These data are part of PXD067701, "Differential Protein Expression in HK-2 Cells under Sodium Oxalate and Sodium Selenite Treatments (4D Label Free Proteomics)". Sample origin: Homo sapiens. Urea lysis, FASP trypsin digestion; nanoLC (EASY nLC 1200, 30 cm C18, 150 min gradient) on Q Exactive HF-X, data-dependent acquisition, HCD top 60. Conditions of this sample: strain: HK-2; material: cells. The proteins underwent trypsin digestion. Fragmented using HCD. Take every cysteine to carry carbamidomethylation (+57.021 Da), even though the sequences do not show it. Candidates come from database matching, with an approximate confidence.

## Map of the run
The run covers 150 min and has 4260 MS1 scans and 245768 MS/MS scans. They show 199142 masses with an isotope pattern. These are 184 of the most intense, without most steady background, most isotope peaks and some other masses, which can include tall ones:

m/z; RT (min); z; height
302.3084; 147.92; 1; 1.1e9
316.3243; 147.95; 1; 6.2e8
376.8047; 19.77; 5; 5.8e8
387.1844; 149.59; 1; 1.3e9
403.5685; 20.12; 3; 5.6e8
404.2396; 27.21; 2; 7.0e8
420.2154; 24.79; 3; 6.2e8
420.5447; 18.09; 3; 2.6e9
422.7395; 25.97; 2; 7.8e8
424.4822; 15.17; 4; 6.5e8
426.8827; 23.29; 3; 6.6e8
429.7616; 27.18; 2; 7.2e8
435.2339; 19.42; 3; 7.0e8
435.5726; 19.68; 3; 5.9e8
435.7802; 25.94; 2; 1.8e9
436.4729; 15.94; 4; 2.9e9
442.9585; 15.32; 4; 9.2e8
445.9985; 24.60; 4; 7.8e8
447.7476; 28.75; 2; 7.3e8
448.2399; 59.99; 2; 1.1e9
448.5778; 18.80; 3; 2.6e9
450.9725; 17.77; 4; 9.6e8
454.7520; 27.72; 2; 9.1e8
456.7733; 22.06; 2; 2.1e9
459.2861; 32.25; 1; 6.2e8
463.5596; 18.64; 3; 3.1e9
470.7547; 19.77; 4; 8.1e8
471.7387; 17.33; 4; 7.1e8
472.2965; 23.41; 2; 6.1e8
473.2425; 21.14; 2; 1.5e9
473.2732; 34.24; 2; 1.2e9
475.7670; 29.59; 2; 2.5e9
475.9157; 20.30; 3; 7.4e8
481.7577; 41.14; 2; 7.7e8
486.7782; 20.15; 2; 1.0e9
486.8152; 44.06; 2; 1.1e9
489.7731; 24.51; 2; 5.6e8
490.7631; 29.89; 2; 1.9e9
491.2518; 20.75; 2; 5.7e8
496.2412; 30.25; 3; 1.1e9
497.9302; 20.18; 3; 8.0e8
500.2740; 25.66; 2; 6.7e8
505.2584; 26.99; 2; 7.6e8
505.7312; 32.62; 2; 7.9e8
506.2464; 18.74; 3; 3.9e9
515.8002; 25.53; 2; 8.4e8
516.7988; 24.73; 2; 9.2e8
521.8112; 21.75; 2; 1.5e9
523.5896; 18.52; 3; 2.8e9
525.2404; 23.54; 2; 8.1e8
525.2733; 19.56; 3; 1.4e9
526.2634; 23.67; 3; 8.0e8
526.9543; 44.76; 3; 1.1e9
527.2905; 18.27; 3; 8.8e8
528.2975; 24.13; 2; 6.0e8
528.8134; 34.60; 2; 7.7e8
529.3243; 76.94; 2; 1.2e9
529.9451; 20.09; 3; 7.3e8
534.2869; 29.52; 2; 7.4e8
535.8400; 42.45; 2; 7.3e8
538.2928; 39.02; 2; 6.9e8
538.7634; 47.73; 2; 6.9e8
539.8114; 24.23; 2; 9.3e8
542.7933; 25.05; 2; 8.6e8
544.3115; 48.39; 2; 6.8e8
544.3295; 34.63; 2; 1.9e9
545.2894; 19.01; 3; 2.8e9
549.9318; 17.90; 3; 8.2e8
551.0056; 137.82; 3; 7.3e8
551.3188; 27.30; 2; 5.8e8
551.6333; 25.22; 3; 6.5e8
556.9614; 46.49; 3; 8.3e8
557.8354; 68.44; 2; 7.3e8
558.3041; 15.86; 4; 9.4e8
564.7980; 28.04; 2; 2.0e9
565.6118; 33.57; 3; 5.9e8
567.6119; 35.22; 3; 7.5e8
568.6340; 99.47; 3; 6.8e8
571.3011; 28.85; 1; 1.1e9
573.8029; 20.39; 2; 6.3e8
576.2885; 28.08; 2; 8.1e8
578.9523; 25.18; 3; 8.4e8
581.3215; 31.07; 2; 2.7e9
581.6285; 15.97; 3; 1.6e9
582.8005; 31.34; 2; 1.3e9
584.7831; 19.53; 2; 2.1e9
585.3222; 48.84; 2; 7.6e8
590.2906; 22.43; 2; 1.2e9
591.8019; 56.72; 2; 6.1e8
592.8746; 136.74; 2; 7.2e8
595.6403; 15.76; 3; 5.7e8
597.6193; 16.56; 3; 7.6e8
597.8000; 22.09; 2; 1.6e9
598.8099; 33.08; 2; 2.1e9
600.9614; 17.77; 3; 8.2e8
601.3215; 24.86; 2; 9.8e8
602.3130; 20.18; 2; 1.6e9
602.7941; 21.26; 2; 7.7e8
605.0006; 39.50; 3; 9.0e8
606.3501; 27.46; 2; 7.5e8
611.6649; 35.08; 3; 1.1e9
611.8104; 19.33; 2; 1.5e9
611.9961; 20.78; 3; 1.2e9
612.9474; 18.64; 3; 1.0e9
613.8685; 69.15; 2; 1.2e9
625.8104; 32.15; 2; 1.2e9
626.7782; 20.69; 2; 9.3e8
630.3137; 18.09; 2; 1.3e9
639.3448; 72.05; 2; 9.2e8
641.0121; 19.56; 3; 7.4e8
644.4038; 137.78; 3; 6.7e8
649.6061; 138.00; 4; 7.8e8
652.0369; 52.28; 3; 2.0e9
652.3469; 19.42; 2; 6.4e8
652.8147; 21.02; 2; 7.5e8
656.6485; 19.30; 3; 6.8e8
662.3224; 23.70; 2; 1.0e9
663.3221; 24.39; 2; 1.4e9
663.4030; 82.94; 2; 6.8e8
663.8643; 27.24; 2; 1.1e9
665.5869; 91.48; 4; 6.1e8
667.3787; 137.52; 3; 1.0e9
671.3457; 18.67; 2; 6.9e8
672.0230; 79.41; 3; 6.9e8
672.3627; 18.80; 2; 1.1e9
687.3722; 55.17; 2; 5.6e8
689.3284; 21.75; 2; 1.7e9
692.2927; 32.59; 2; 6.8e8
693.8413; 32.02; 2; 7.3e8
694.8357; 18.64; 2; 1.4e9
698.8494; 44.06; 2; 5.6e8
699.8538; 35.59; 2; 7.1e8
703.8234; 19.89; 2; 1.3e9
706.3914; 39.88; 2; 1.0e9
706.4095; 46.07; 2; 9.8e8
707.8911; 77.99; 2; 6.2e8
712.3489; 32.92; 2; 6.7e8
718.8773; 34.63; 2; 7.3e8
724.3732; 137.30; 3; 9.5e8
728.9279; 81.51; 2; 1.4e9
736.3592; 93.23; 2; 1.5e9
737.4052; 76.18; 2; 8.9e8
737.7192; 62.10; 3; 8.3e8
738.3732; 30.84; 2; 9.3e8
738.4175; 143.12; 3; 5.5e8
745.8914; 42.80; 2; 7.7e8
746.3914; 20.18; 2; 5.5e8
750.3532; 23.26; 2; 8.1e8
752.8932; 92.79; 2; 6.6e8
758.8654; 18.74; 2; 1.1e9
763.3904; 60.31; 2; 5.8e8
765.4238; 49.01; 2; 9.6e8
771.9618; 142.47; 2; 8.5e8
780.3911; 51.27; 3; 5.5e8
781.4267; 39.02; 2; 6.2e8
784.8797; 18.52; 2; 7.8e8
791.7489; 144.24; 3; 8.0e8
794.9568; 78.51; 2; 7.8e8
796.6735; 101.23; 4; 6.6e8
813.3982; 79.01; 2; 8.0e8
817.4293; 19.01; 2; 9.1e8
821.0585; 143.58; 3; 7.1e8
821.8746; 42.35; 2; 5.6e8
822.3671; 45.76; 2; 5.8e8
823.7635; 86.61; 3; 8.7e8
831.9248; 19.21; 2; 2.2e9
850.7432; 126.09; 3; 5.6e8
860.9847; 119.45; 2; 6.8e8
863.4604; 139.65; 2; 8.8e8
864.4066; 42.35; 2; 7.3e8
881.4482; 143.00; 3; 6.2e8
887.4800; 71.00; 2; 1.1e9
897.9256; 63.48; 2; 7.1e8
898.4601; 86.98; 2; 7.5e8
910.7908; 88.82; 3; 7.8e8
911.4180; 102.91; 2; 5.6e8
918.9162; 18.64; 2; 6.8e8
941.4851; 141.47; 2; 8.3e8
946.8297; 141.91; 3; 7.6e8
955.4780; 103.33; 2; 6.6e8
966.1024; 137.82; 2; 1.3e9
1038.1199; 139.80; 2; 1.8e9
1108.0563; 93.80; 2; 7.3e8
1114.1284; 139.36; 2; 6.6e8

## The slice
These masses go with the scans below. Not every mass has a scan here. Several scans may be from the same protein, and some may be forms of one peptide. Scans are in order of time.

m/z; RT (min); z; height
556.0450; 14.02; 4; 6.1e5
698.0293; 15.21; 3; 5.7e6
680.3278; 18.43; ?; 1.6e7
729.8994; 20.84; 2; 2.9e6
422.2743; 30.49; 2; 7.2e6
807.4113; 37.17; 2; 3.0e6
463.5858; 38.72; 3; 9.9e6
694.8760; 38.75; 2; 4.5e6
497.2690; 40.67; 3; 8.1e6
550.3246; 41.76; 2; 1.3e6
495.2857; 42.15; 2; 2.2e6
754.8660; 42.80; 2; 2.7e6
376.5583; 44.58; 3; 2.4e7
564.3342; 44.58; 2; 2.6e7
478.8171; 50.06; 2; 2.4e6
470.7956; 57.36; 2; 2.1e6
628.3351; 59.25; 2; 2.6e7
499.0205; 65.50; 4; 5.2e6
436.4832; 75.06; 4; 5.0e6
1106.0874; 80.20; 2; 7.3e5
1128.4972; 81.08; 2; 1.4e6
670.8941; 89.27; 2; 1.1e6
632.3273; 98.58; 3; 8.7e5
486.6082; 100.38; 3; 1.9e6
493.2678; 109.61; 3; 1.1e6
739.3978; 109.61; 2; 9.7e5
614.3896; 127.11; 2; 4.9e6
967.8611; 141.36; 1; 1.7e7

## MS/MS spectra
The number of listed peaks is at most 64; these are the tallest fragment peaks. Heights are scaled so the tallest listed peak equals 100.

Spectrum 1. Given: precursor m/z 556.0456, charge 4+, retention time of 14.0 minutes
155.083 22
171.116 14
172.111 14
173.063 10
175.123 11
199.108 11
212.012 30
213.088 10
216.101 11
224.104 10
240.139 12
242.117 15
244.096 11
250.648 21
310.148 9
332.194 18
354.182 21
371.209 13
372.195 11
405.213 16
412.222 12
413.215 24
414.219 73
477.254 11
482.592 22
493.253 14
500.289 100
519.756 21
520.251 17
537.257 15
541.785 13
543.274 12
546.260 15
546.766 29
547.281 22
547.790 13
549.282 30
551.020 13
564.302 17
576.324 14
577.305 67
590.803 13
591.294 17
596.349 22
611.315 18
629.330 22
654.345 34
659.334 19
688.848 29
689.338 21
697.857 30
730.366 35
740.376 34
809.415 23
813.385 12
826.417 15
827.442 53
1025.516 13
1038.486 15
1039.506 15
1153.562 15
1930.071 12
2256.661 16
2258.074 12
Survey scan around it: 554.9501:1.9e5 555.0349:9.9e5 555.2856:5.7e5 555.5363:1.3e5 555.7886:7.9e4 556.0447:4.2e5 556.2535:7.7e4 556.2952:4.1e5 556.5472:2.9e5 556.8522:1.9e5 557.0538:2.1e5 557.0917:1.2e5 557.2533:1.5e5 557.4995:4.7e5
Hits:
  KNQKPSQVN[Deamidated]GAPGSPTEPAGQK [fair]
  KN[Deamidated]QKPSQVNGAPGSPTEPAGQK [speculative]
Same sequence; the site is what is uncertain.
Fragment annotation, assuming the first:
y5	500.289
y8^2+	414.219
b11^2+	577.305
y8	827.442
y7	730.366
b13^2+	654.345
b14^2+	697.857
b14-18^2+	688.848
y8-18	809.415
internal-PG	155.083
b5	596.349
y6	629.330
b3-17	354.182
b14-17^2+	689.338
y5^2+	250.648
y3	332.194
y6-18	611.315
y8-18^2+	405.213
y21-17^2+	1038.486
internal-PGS	242.117
internal-PT-28	171.116
b3	371.209
b10^2+	541.785
y17^2+	813.385
internal-PSQV	412.222
internal-N[Deamidated]GA	244.096
internal-SQ	216.101
internal-PT	199.108
internal-PGS-18	224.104

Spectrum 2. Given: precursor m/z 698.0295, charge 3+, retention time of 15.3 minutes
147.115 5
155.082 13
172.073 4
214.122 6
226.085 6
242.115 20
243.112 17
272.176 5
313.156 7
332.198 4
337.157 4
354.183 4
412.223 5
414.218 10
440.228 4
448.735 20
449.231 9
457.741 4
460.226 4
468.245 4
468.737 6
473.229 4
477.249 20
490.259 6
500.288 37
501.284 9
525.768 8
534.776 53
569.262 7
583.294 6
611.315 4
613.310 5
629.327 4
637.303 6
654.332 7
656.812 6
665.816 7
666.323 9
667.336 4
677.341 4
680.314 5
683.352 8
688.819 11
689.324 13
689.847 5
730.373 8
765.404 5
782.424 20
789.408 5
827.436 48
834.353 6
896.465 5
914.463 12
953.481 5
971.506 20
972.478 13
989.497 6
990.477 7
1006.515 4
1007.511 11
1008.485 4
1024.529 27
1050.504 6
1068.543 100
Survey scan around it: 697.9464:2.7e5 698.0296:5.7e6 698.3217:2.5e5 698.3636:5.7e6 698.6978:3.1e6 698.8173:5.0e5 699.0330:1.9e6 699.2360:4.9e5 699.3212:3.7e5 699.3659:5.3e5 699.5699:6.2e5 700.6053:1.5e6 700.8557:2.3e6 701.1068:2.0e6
Hits:
  NQKPSQVNGAPGSPTEPAGQK [firm]
Fragment annotation:
y11	1068.543
y11^2+	534.776
y8	827.436
y5	500.288
b10	1024.529
b9^2+	477.249
b8^2+	448.735
internal-PGS	242.115
b7	782.424
y10	971.506
b2	243.112
internal-PG	155.082
y9	914.463
b10-17	1007.511
y8^2+	414.218
b6-17	666.323
y9-17^2+	449.231
y11-18^2+	525.768
b6	683.352
y7	730.373
internal-PSQ	313.156
internal-PGSPTE	569.262
b9-17^2+	468.737
y20^2+	989.497
b2-17	226.085
internal-VN	214.122
b8	896.465
y1	147.115
b7-17	765.404
b9	953.481
internal-PSQV	412.223
internal-NG	172.073
y3	332.198
b3-17	354.183
b8-17^2+	440.228
y6	629.327
b9-18^2+	468.245
b10-18	1006.515
y6-18	611.315
y9^2+	457.741

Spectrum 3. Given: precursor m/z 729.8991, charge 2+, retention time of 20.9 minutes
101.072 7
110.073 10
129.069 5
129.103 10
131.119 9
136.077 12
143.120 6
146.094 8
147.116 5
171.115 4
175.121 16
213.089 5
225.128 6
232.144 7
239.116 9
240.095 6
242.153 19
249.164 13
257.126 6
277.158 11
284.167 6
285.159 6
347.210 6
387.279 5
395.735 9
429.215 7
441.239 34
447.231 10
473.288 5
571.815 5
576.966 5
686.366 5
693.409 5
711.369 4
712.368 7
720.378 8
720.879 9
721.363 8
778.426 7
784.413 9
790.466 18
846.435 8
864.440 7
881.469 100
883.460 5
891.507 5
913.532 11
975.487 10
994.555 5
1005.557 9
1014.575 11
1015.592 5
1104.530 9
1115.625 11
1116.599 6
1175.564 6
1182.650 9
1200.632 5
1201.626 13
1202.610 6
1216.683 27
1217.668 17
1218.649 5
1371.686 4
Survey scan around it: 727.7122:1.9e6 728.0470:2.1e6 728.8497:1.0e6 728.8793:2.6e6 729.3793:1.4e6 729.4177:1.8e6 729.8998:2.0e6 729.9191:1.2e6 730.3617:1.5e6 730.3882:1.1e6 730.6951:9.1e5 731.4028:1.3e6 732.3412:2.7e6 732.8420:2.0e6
Hits:
  LYSTLPPQQQQR [good]
Fragment annotation:
y7	881.469
y7^2+	441.239
y1	175.121
a2	249.164
immonium Y	136.077
b2	277.158
b4-18	447.231
y6	784.413
immonium Q	101.072
y7-17	864.440
b8-17	883.460
y8	994.555

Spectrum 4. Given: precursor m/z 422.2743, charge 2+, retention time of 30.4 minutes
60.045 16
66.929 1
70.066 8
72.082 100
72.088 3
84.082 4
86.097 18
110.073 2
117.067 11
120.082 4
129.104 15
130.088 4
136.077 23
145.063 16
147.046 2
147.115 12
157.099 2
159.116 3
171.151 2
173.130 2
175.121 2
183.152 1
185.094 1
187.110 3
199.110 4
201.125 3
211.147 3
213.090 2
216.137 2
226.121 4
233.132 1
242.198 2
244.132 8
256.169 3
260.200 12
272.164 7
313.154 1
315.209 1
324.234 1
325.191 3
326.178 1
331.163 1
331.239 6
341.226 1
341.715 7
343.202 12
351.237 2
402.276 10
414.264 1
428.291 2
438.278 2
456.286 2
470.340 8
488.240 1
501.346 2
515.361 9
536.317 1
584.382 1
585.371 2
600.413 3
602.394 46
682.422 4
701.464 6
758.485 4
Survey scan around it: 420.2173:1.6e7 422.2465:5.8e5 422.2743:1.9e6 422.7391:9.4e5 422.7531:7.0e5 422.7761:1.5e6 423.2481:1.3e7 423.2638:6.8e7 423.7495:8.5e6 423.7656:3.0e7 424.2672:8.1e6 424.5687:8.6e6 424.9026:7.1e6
Hits:
  GSVVLQLK [firm]
Fragment annotation:
immonium V	72.082
immonium L/I	86.097
b2	145.063
immonium S	60.045
y1-18	129.104
y1	147.115
b4	343.202
y2	260.200
a2	117.067
b3	244.132
y1-17	130.088
b3-18	226.121
immonium K-17	84.082
internal-SV	187.110
b4-18	325.191
y5	600.413
internal-SV-28	159.116
b5	456.286
y4	501.346
a3	216.137
b5-18	438.278
a5	428.291
a4	315.209

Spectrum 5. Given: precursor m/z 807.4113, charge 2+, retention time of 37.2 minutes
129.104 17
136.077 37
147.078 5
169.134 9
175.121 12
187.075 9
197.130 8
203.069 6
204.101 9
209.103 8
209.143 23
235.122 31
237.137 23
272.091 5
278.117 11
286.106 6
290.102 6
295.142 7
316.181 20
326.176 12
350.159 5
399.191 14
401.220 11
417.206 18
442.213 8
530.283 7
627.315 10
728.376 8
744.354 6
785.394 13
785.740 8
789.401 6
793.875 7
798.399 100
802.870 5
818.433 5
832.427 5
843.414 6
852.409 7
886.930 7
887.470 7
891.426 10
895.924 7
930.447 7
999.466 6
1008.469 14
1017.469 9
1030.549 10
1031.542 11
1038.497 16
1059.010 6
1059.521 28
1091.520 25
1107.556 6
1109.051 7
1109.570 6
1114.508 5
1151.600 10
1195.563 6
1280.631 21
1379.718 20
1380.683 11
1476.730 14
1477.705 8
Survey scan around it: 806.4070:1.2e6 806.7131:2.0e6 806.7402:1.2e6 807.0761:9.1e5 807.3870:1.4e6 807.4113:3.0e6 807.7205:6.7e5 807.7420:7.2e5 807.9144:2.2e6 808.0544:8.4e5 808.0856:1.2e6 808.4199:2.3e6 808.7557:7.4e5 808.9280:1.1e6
Hits:
  HPVEIFYTPEPER [firm]
Fragment annotation:
p-18^2+	798.399
immonium Y	136.077
b2	235.122
y10	1280.631
b3-18	316.181
y11	1379.718
y8	1038.497
y12	1476.730
internal-PVE	326.176
y1	175.121
y3	401.220
y7	891.426
y9	1151.600
y5	627.315
y6	728.376

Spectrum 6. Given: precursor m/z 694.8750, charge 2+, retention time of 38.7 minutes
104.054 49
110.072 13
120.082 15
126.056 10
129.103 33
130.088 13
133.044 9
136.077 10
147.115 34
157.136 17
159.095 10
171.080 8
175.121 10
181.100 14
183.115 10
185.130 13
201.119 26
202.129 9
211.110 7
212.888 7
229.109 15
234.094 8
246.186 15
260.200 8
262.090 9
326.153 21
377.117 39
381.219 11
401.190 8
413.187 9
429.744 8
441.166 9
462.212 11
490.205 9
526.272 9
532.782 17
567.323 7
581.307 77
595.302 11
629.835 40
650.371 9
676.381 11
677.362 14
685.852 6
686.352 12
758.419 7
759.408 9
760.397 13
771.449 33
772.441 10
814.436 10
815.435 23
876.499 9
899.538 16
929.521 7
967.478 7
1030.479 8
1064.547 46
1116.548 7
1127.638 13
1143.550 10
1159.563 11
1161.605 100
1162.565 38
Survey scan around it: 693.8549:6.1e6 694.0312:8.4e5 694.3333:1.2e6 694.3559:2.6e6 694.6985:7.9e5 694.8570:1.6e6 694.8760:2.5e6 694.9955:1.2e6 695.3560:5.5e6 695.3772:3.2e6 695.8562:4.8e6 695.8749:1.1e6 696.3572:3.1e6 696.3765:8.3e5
Hits:
  CTDIKPEWLVK [firm]
Fragment annotation:
b3	377.117
y1	147.115
y6	771.449
y1-18	129.103
y7	899.538
y2	246.186
y9	1127.638
y1-17	130.088
p-17^2+	686.352
b9	1143.550
immonium W	159.095
b2	262.090
internal-PEW	413.187
internal-PEWL	526.272
b4	490.205
a1	133.044
b8	1030.479
a2	234.094
p-18^2+	685.852

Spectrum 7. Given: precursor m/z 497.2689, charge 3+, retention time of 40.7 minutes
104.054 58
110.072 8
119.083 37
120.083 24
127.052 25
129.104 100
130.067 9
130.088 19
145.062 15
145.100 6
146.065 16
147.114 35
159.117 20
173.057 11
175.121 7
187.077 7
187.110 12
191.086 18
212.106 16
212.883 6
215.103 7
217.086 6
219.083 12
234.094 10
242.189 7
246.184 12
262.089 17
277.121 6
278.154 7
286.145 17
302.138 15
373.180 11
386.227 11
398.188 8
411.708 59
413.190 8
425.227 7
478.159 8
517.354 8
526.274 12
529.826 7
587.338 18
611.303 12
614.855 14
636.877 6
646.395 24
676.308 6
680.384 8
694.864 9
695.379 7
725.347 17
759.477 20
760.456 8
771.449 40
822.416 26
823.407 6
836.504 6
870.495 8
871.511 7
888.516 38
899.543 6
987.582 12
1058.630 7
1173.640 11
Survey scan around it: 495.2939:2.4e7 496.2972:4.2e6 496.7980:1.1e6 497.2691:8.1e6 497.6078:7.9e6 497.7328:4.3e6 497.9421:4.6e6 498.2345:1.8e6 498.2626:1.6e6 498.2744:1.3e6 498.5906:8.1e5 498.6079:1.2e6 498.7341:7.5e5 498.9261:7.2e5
Compared with scan 6, this peptide measures about 101.05 Da heavier. The peaks in common include scan 6's y1, y2, y6 and y7. Shifted by that mass: scan 6's b3 to 478.159 (b4 here).
Hits:
  TCTDIKPEWLVK [firm]
Fragment annotation:
y1-18	129.104
y6	771.449
y1	147.114
y1-17	130.088
b2	262.089
y10^2+	614.855
y2	246.184
y6^2+	386.227
a2	234.094
y11^2+	694.864
b4	478.159
y7	899.543

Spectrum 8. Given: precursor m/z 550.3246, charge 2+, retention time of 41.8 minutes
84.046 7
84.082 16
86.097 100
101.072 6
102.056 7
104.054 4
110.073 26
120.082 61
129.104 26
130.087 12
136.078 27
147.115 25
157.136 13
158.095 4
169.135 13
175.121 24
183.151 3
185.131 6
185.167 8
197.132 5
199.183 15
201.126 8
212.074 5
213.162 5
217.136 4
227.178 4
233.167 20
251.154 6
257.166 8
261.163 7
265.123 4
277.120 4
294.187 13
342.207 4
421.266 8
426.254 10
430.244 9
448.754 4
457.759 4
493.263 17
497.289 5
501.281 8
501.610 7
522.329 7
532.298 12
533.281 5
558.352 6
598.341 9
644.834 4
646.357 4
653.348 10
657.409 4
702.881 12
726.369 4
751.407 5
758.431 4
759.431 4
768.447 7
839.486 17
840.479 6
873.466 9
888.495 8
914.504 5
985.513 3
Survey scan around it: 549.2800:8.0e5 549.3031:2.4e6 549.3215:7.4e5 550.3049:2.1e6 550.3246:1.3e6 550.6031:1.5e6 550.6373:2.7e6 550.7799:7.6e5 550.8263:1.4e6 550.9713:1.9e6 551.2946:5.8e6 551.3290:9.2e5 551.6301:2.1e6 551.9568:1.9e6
Hits:
  FIAGLTAPPGR [good]
Fragment annotation:
immonium L/I	86.097
immonium F	120.082
y1	175.121
a2	233.167
y9	839.486
y4	426.254
y6	598.341
y8	768.447
b2	261.163
y5	497.289
y1-17	158.095

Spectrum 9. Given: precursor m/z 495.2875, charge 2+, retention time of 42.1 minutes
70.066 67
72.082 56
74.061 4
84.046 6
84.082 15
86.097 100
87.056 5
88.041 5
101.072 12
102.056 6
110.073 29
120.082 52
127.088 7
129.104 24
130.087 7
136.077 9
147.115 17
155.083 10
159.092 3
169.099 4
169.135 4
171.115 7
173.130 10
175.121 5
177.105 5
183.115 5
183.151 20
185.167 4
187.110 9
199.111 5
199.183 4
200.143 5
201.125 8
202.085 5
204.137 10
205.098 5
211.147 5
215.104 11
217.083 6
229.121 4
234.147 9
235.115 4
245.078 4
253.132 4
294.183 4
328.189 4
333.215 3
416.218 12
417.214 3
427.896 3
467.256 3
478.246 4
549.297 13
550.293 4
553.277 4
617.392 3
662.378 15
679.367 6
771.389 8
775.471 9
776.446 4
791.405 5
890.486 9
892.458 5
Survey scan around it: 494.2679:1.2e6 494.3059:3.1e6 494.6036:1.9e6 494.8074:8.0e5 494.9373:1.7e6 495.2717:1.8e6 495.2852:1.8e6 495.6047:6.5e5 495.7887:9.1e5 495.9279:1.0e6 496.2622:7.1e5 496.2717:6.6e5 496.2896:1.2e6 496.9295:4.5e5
Hits:
  VDILSEVSK [firm]
Fragment annotation:
immonium L/I	86.097
immonium V	72.082
y1-18	129.104
y1	147.115
y6	662.378
immonium K-17	84.082
y5	549.297
b2	215.104
a2	187.110
y2	234.147
y8	890.486
y7	775.471
y1-17	130.087
immonium E-18	84.046
immonium E	102.056
immonium D	88.041
b3	328.189
y3	333.215

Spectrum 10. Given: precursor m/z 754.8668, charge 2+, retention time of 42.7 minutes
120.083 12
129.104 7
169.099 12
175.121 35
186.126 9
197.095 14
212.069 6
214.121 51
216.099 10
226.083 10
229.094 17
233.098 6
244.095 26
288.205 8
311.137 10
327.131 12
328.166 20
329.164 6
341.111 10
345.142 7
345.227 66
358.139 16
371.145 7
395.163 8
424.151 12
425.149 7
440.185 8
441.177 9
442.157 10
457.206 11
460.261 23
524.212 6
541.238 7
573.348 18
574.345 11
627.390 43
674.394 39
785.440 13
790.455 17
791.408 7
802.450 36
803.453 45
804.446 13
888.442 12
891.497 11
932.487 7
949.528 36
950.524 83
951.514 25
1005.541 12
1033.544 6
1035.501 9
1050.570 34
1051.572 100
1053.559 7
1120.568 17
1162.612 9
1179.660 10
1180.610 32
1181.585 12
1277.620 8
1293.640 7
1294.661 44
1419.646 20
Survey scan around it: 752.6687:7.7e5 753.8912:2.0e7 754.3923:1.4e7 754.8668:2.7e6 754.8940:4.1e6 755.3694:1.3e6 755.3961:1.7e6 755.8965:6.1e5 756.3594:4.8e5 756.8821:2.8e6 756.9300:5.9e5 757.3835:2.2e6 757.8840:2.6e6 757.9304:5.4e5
Hits:
  EMQDNTYPEILR [good]
Fragment annotation:
y5	627.390
y1	175.121
y9	1120.568
y6	790.455
y8	1005.541
y7	891.497
y2	288.205
b3-18	371.145
a2	233.098

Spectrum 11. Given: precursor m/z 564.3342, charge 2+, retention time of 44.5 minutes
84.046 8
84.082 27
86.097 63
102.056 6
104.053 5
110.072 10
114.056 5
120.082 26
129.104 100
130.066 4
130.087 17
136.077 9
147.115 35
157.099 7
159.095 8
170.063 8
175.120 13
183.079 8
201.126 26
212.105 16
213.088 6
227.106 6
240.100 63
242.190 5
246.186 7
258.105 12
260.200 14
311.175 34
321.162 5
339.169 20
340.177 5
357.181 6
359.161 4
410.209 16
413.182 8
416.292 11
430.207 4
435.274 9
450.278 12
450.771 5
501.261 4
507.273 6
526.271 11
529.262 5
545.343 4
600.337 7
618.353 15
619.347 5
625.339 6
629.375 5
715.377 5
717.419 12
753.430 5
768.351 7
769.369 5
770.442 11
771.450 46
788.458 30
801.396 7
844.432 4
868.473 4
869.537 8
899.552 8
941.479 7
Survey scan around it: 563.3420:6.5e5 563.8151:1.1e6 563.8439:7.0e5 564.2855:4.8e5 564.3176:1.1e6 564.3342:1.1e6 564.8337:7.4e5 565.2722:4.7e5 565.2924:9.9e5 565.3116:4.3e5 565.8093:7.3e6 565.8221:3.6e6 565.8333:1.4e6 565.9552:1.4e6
Against scan 6, this peptide measures about 261.08 Da lighter. Shared peaks include that scan's y1, y2, y6 and y7.
Hits:
  DIKPEWLVK [firm]
Fragment annotation:
y1-18	129.104
immonium L/I	86.097
y6	771.450
y1	147.115
immonium K-17	84.082
a2	201.126
y1-17	130.087
y7^2+	450.278
internal-PEWL	526.271
immonium W	159.095
immonium E-18	84.046
y7	899.552
y2	246.186
immonium E	102.056
internal-PEWLV	625.339
y6-18	753.430
y4	545.343

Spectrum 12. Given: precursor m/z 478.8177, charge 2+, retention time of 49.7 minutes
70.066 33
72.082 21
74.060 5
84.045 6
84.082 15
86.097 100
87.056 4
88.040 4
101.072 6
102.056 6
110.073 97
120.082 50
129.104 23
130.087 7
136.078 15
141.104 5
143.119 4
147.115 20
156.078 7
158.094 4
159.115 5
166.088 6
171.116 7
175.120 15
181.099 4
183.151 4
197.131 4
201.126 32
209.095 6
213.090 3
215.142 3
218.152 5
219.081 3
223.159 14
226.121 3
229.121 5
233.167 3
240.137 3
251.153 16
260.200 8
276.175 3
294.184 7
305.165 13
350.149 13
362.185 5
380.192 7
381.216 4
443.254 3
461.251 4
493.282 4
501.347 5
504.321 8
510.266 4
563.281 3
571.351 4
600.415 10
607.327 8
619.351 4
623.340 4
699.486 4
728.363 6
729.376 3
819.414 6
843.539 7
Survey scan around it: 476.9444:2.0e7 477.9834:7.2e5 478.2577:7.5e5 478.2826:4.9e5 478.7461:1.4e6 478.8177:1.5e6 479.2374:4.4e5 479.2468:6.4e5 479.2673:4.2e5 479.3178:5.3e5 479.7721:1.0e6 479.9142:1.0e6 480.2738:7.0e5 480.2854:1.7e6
Relative to scan 4, this peptide measures about 113.09 Da heavier. Recurring here: that scan's y1, y2, y4 and y5.
Hits:
  LGSVVLQLK [good]
Fragment annotation:
immonium L/I	86.097
y1-18	129.104
immonium V	72.082
y1	147.115
immonium K-17	84.082
y5	600.415
y2	260.200
y8	843.539
b2	171.116
y1-17	130.087
immonium Q-17	84.045
immonium Q	101.072
y4	501.347
a2	143.119
y6	699.486
b3-18	240.137

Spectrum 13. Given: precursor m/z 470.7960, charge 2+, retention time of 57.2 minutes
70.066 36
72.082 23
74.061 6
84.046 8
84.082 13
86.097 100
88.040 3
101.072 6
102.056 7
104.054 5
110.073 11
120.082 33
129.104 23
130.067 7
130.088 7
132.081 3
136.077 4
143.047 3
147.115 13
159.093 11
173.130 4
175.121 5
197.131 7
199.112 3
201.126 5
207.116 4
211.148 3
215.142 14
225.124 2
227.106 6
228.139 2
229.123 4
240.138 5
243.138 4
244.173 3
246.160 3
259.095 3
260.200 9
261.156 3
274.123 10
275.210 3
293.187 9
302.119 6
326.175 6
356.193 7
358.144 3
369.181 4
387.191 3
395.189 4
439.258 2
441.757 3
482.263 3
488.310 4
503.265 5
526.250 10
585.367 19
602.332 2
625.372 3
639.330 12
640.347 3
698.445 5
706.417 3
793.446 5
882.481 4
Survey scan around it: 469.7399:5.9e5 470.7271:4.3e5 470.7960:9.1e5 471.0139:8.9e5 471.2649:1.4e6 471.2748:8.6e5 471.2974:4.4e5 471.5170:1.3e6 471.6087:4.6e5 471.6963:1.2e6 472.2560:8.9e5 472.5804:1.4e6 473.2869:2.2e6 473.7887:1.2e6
Hits:
  EILPEVLK [firm]
Fragment annotation:
immonium L/I	86.097
immonium P	70.066
immonium V	72.082
y1-18	129.104
y5	585.367
a2	215.142
immonium K-17	84.082
y1	147.115
y2	260.200
y5^2+	293.187
immonium E-18	84.046
a1	102.056
y1-17	130.088
internal-PE	227.106
internal-PEV	326.175
y6	698.445
internal-EV-28	201.126
b2	243.138
y4	488.310
internal-EV	229.123
internal-LP	211.148
b2-18	225.124
internal-LPEV	439.258

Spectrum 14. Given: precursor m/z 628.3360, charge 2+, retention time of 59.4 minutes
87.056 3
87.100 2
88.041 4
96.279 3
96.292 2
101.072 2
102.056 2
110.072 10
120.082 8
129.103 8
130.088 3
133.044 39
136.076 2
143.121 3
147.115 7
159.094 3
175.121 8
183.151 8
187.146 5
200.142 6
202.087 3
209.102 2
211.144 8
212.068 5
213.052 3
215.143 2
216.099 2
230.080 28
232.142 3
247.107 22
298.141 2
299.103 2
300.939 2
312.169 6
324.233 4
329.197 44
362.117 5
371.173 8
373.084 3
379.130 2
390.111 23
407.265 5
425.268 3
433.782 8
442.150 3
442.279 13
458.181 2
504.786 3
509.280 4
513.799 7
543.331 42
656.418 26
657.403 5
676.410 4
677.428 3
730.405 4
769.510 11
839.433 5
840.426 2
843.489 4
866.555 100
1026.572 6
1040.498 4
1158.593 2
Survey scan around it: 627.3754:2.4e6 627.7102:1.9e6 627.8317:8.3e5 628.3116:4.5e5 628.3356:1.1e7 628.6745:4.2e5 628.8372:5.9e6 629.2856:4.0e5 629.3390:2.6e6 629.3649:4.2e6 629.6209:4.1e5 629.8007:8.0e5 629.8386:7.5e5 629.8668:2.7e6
Hits:
  DNCPLLTIPGR [firm]
Fragment annotation:
y8	866.555
y3	329.197
y5	543.331
immonium C(cam)	133.044
b2	230.080
y6	656.418
b3	390.111
y4	442.279
y7	769.510
y8^2+	433.782
y1	175.121
y9^2+	513.799
y3-17	312.169
b2-18	212.068
a3	362.117
internal-LT-28	187.146
a1	88.041
internal-PLL	324.233
a2	202.087
b3-17	373.084
y9-18^2+	504.786
b2-17	213.052
immonium N	87.056
y2	232.142
y8-17^2+	425.268
internal-LT	215.143

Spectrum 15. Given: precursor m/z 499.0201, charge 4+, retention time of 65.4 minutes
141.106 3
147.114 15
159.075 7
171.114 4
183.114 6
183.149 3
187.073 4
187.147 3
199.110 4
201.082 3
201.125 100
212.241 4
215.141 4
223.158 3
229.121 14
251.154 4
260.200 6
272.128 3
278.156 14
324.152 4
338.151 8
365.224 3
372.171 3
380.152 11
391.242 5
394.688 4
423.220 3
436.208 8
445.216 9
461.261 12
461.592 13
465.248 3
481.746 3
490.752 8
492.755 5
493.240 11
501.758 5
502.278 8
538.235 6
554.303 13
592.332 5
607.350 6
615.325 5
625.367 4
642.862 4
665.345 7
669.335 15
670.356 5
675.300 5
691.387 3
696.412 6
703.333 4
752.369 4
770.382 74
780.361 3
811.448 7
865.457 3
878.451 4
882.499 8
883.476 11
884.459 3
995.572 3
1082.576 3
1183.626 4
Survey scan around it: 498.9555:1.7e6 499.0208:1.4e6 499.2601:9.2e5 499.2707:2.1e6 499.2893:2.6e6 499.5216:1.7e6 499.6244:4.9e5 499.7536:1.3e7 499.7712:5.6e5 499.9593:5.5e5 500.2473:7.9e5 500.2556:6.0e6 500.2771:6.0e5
Hits:
  HIDGDHLTLLNVYHAFK [firm]
Fragment annotation:
y1	147.114
b8^2+	445.216
b6^2+	338.151
y4	502.278
b8-18^2+	436.208
y5	665.345
b5	538.235
y3^2+	183.114
b6	675.300
b11^2+	615.325
b9-18^2+	492.755
b9^2+	501.758
y7	878.451
b2	251.154
b7^2+	394.688
a2	223.158
y3	365.224

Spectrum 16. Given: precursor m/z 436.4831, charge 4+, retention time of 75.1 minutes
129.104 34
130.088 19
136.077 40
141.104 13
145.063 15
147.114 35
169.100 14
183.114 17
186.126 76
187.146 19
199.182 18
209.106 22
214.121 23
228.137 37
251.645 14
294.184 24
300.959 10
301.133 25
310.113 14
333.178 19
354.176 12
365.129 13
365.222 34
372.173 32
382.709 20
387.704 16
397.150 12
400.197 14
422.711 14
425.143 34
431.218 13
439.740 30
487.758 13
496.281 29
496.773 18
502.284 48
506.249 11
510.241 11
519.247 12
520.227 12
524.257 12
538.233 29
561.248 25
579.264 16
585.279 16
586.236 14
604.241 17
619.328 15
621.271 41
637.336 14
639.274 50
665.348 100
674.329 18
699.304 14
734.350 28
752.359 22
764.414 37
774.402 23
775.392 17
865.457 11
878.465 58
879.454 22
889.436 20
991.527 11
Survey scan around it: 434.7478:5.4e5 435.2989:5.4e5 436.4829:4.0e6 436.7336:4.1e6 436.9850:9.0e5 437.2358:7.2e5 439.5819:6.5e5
Compared with scan 15, this peptide measures about 250.15 Da lighter. Shared peaks include that scan's y1, y3, y3^2+, y4, y5 and y7. Moved by the same mass: scan 15's b6 to 425.143 (b4 here).
Hits:
  DGDHLTLLNVYHAFK [firm]
Fragment annotation:
y5	665.348
internal-NV-28	186.126
y7	878.465
b6	639.274
y4	502.284
b6-18	621.271
immonium Y	136.077
y6	764.414
internal-LN	228.137
y1	147.114
y1-18	129.104
y3	365.222
b4	425.143
y7^2+	439.740
y8^2+	496.281
b5	538.233
b7-18	734.350
internal-YH	301.133
y2	294.184
internal-NV	214.121
b7	752.359
internal-HA	209.106
y6^2+	382.709
y1-17	130.088
y5^2+	333.178
y3^2+	183.114
a2	145.063
y4^2+	251.645
y8-17^2+	487.758
y7-17^2+	431.218
b5-18	520.227
a4	397.150
b8	865.457
y8	991.527

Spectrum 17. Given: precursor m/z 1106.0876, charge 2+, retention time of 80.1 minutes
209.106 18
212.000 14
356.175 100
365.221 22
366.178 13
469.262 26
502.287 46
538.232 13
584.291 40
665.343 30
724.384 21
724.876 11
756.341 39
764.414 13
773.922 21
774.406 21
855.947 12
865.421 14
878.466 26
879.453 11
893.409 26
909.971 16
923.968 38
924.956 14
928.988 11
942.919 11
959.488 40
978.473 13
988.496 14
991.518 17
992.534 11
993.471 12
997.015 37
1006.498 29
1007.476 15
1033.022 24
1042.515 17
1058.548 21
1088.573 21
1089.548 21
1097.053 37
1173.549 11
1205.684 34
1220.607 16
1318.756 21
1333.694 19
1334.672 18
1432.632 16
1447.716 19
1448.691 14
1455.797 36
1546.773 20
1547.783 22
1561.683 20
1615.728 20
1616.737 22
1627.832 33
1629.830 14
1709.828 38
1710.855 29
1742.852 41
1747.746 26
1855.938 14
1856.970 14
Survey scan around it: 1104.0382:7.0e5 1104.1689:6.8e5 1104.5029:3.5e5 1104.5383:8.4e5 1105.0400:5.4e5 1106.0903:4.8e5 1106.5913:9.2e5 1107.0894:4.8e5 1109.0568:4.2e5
Against scan 15, this peptide measures about 218.11 Da heavier. The peaks in common include that scan's y3, y5 and y7. Moved by the same mass, divided by the ion's charge: that scan's b2 to 469.262 (b4 here), b5 to 756.341 (b7 here), b11^2+ to 724.384 (b13^2+ here).
Hits:
  FAHIDGDHLTLLNVYHAFK [firm]
Fragment annotation:
b3	356.175
y15	1742.852
b17^2+	959.488
b5	584.291
b7	756.341
b16^2+	923.968
y17^2+	997.015
p-18^2+	1097.053
y12	1455.797
y10	1205.684
y14	1627.832
y5	665.343
b4	469.262
y7	878.466
b18^2+	1033.022
b14 isotope	1547.783
y3	365.221
y11	1318.756
b13^2+	724.384
b14	1546.773
b13	1447.716
b12	1333.694
internal-AH	209.106
y8	991.518
b11	1220.607
y16	1855.938
y17-17^2+	988.496
y6	764.414
internal-HID	366.178

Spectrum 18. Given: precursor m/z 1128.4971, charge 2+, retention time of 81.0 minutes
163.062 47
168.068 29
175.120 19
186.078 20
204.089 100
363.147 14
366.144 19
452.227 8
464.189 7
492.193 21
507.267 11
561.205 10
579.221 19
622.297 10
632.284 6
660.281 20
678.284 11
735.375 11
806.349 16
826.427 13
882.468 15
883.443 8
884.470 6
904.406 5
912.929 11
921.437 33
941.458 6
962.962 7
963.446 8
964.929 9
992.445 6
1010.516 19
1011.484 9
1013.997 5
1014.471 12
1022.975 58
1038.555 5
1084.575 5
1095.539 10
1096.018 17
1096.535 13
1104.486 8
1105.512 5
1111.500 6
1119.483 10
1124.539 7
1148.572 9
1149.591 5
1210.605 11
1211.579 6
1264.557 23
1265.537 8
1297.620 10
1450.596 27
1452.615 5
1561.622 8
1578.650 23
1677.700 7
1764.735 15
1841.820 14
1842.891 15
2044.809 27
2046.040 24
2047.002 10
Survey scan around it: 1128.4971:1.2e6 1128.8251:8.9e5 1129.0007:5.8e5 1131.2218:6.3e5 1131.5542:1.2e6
Hits:
  [Gln->pyro-Glu]-QNHESVQWCYDNFINYR [firm]
Fragment annotation:
y10	1450.596
y9	1264.557
b4	492.193
b6-18	660.281
b5	579.221
y1	175.120
b7	806.349
b3	363.147
y6	826.427
b6	678.284
b5-18	561.205
p-18^2+	1119.483
y3	452.227
a4	464.189
y7	941.458
b8	992.445

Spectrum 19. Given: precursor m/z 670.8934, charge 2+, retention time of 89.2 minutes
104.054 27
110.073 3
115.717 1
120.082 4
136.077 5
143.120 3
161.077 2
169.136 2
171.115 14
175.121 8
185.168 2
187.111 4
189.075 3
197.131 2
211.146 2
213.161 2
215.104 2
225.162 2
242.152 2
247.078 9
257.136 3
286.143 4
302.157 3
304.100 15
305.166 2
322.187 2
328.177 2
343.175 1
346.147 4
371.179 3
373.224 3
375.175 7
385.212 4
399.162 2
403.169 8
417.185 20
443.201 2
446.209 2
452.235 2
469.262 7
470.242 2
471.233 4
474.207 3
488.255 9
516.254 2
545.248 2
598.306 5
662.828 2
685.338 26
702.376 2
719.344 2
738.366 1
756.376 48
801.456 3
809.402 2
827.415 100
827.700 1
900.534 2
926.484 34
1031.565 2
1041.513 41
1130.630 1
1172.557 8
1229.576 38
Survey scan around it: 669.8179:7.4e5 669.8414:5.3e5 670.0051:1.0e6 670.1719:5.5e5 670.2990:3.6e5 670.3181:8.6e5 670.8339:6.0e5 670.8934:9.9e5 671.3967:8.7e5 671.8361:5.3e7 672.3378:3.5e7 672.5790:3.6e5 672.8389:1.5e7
Hits:
  IPVMVVTLDPTR [fair]
Fragment annotation:
immonium M	104.054
y4	488.255
y1	175.121
y4-17	471.233
y3	373.224
y7	801.456
y9	1031.565
y4-18	470.242
y8	900.534
b2	211.146
y6	702.376
y10	1130.630
y6-17^2+	343.175

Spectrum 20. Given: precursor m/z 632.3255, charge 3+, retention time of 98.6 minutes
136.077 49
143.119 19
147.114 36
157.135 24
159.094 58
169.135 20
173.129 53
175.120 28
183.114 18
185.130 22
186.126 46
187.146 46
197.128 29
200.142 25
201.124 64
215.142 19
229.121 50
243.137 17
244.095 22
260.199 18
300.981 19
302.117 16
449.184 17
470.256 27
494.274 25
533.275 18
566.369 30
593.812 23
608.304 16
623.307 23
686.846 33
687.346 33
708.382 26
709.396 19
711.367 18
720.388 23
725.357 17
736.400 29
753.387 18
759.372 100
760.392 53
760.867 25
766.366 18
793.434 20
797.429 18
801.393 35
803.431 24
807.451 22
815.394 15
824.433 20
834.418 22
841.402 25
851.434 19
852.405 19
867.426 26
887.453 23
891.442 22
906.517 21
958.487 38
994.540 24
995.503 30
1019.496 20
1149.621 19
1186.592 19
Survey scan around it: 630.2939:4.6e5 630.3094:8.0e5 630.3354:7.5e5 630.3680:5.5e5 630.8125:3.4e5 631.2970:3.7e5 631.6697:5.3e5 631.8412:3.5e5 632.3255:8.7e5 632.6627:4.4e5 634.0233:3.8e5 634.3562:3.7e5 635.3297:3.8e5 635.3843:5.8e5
Hits:
  LDFFWDIAKPEQETR [firm]
Fragment annotation:
y6	759.372
a2	201.124
immonium W	159.094
y12^2+	760.392
b2	229.121
y8	958.487
b13-18^2+	801.393
y11^2+ isotope	687.346
y11^2+	686.846
y1	175.120
y7	887.453
y10^2+	593.812
y14^2+	891.442
y10	1186.592
b14-17^2+	852.405
y4	533.275
internal-FWD	449.184
b10-18^2+	608.304

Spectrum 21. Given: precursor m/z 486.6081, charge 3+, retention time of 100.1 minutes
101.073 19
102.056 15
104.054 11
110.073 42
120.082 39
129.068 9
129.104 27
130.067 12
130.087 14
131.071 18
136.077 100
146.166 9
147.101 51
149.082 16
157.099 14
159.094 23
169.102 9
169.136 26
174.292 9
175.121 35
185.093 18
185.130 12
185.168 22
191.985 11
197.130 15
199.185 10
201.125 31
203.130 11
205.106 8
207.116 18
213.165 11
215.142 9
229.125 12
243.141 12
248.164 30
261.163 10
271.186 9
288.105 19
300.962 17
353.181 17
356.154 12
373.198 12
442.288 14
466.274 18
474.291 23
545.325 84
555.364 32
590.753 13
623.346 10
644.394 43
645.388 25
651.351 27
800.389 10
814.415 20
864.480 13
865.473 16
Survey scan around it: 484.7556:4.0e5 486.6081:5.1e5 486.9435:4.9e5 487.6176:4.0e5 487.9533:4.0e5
Hits:
  SPPALQGYVAWLR [firm]
Fragment annotation:
immonium Y	136.077
y4	545.325
y5	644.394
y1	175.121
b7	651.351
y3	474.291
immonium W	159.094
b8	814.415
immonium Q	101.073
b5	466.274
b2	185.093
a2	157.099
y7	864.480

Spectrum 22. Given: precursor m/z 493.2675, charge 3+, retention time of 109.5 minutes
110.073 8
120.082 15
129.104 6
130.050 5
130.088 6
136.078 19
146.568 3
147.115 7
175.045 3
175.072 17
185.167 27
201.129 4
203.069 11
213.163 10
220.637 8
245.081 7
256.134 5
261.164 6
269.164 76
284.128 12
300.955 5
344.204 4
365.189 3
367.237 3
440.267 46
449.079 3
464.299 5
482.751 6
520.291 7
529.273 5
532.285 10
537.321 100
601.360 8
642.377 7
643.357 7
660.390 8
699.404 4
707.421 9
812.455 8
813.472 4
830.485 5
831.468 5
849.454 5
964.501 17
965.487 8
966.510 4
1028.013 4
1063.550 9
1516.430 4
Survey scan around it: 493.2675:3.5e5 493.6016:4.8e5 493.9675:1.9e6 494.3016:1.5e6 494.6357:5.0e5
Hits:
  DSVIVDTFHGLFK [good]
Fragment annotation:
y8	964.501
a2	175.072
immonium F	120.082
b3-18	284.128
b2	203.069
y9^2+	532.285
y9	1063.550
immonium H	110.073
y5	601.360
y1	147.115
y8^2+	482.751
y1-18	129.104
y1-17	130.088
y4	464.299
y7-18	831.468
y7	849.454

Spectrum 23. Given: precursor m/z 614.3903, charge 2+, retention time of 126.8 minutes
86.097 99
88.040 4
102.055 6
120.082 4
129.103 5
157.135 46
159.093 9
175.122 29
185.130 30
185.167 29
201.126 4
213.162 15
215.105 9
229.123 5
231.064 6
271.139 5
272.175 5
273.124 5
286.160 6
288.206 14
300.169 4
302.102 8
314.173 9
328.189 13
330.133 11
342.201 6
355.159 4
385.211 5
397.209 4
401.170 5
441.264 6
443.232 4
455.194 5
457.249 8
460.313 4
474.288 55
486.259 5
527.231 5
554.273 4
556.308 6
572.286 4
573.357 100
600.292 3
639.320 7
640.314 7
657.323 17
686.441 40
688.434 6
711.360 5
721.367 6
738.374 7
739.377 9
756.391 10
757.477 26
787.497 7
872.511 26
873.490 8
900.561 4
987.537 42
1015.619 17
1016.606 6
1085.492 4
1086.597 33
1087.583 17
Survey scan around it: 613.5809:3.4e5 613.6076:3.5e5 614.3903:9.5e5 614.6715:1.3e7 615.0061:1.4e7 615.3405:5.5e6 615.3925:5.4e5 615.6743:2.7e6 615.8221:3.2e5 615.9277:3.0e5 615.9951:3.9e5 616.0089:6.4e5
Hits:
  VLDLVEVLVTK [firm]
Fragment annotation:
immonium L/I	86.097
a2	185.167
y9	1015.619
b2	213.162
b3	328.189
y7	787.497
immonium E	102.055
y6	688.434
b4	441.264
y1-18	129.103
y4	460.313
y8	900.561
immonium D	88.040

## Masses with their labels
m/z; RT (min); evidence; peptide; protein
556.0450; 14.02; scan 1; KNQKPSQVN[Deamidated]GAPGSPTEPAGQK (site uncertain); MYBBP1A
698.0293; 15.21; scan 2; NQKPSQVNGAPGSPTEPAGQK; MYBBP1A
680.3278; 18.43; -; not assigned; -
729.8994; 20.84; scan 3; LYSTLPPQQQQR; DHX15
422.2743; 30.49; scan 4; GSVVLQLK; DHX15
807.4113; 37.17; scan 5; HPVEIFYTPEPER; DHX15
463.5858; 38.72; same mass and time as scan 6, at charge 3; CTDIKPEWLVK; DHX15
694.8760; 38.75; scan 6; CTDIKPEWLVK; DHX15
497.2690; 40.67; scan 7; TCTDIKPEWLVK; DHX15
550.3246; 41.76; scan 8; FIAGLTAPPGR; SUCLG1
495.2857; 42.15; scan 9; VDILSEVSK; MYBBP1A
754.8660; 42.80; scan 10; EMQDNTYPEILR; DHX15
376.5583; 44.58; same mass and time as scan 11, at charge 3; DIKPEWLVK; DHX15
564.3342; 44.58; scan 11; DIKPEWLVK; DHX15
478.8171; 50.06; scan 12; LGSVVLQLK; DHX15
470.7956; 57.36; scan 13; EILPEVLK; MYBBP1A
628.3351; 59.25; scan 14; DNCPLLTIPGR; DHX15
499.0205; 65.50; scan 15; HIDGDHLTLLNVYHAFK; DHX15
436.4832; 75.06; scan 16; DGDHLTLLNVYHAFK; DHX15
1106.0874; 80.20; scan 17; FAHIDGDHLTLLNVYHAFK; DHX15
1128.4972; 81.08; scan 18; [Gln->pyro-Glu]-QNHESVQWCYDNFINYR; DHX15
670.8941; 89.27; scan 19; IPVMVVTLDPTR (uncertain); TMEM259, if the peptide is right
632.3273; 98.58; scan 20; LDFFWDIAKPEQETR; MYBBP1A
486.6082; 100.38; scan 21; SPPALQGYVAWLR; MYBBP1A
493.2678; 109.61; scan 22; DSVIVDTFHGLFK; USP11 (or a close relative)
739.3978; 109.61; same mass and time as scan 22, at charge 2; DSVIVDTFHGLFK; USP11 (or a close relative)
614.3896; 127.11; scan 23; VLDLVEVLVTK; MYBBP1A
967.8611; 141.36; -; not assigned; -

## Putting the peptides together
- Scans 1, 2, 9, 13, 20, 21 and 23: 7 peptides of Myb-binding protein 1A (MYBBP1A, Q9BQG0). These scans cover residues 36-50, 182-190, 195-202, 399-411, 828-838 and 1254-1275 of its 1328 residues.
- Scans 3, 4, 5, 6, 7, 10, 11, 12, 14, 15, 16, 17 and 18: 13 peptides of ATP-dependent RNA helicase DHX15 (DHX15, O43143). These scans cover residues 305-315, 317-329, 388-399, 493-504, 507-515, 617-652 and 749-760 of its 795 residues.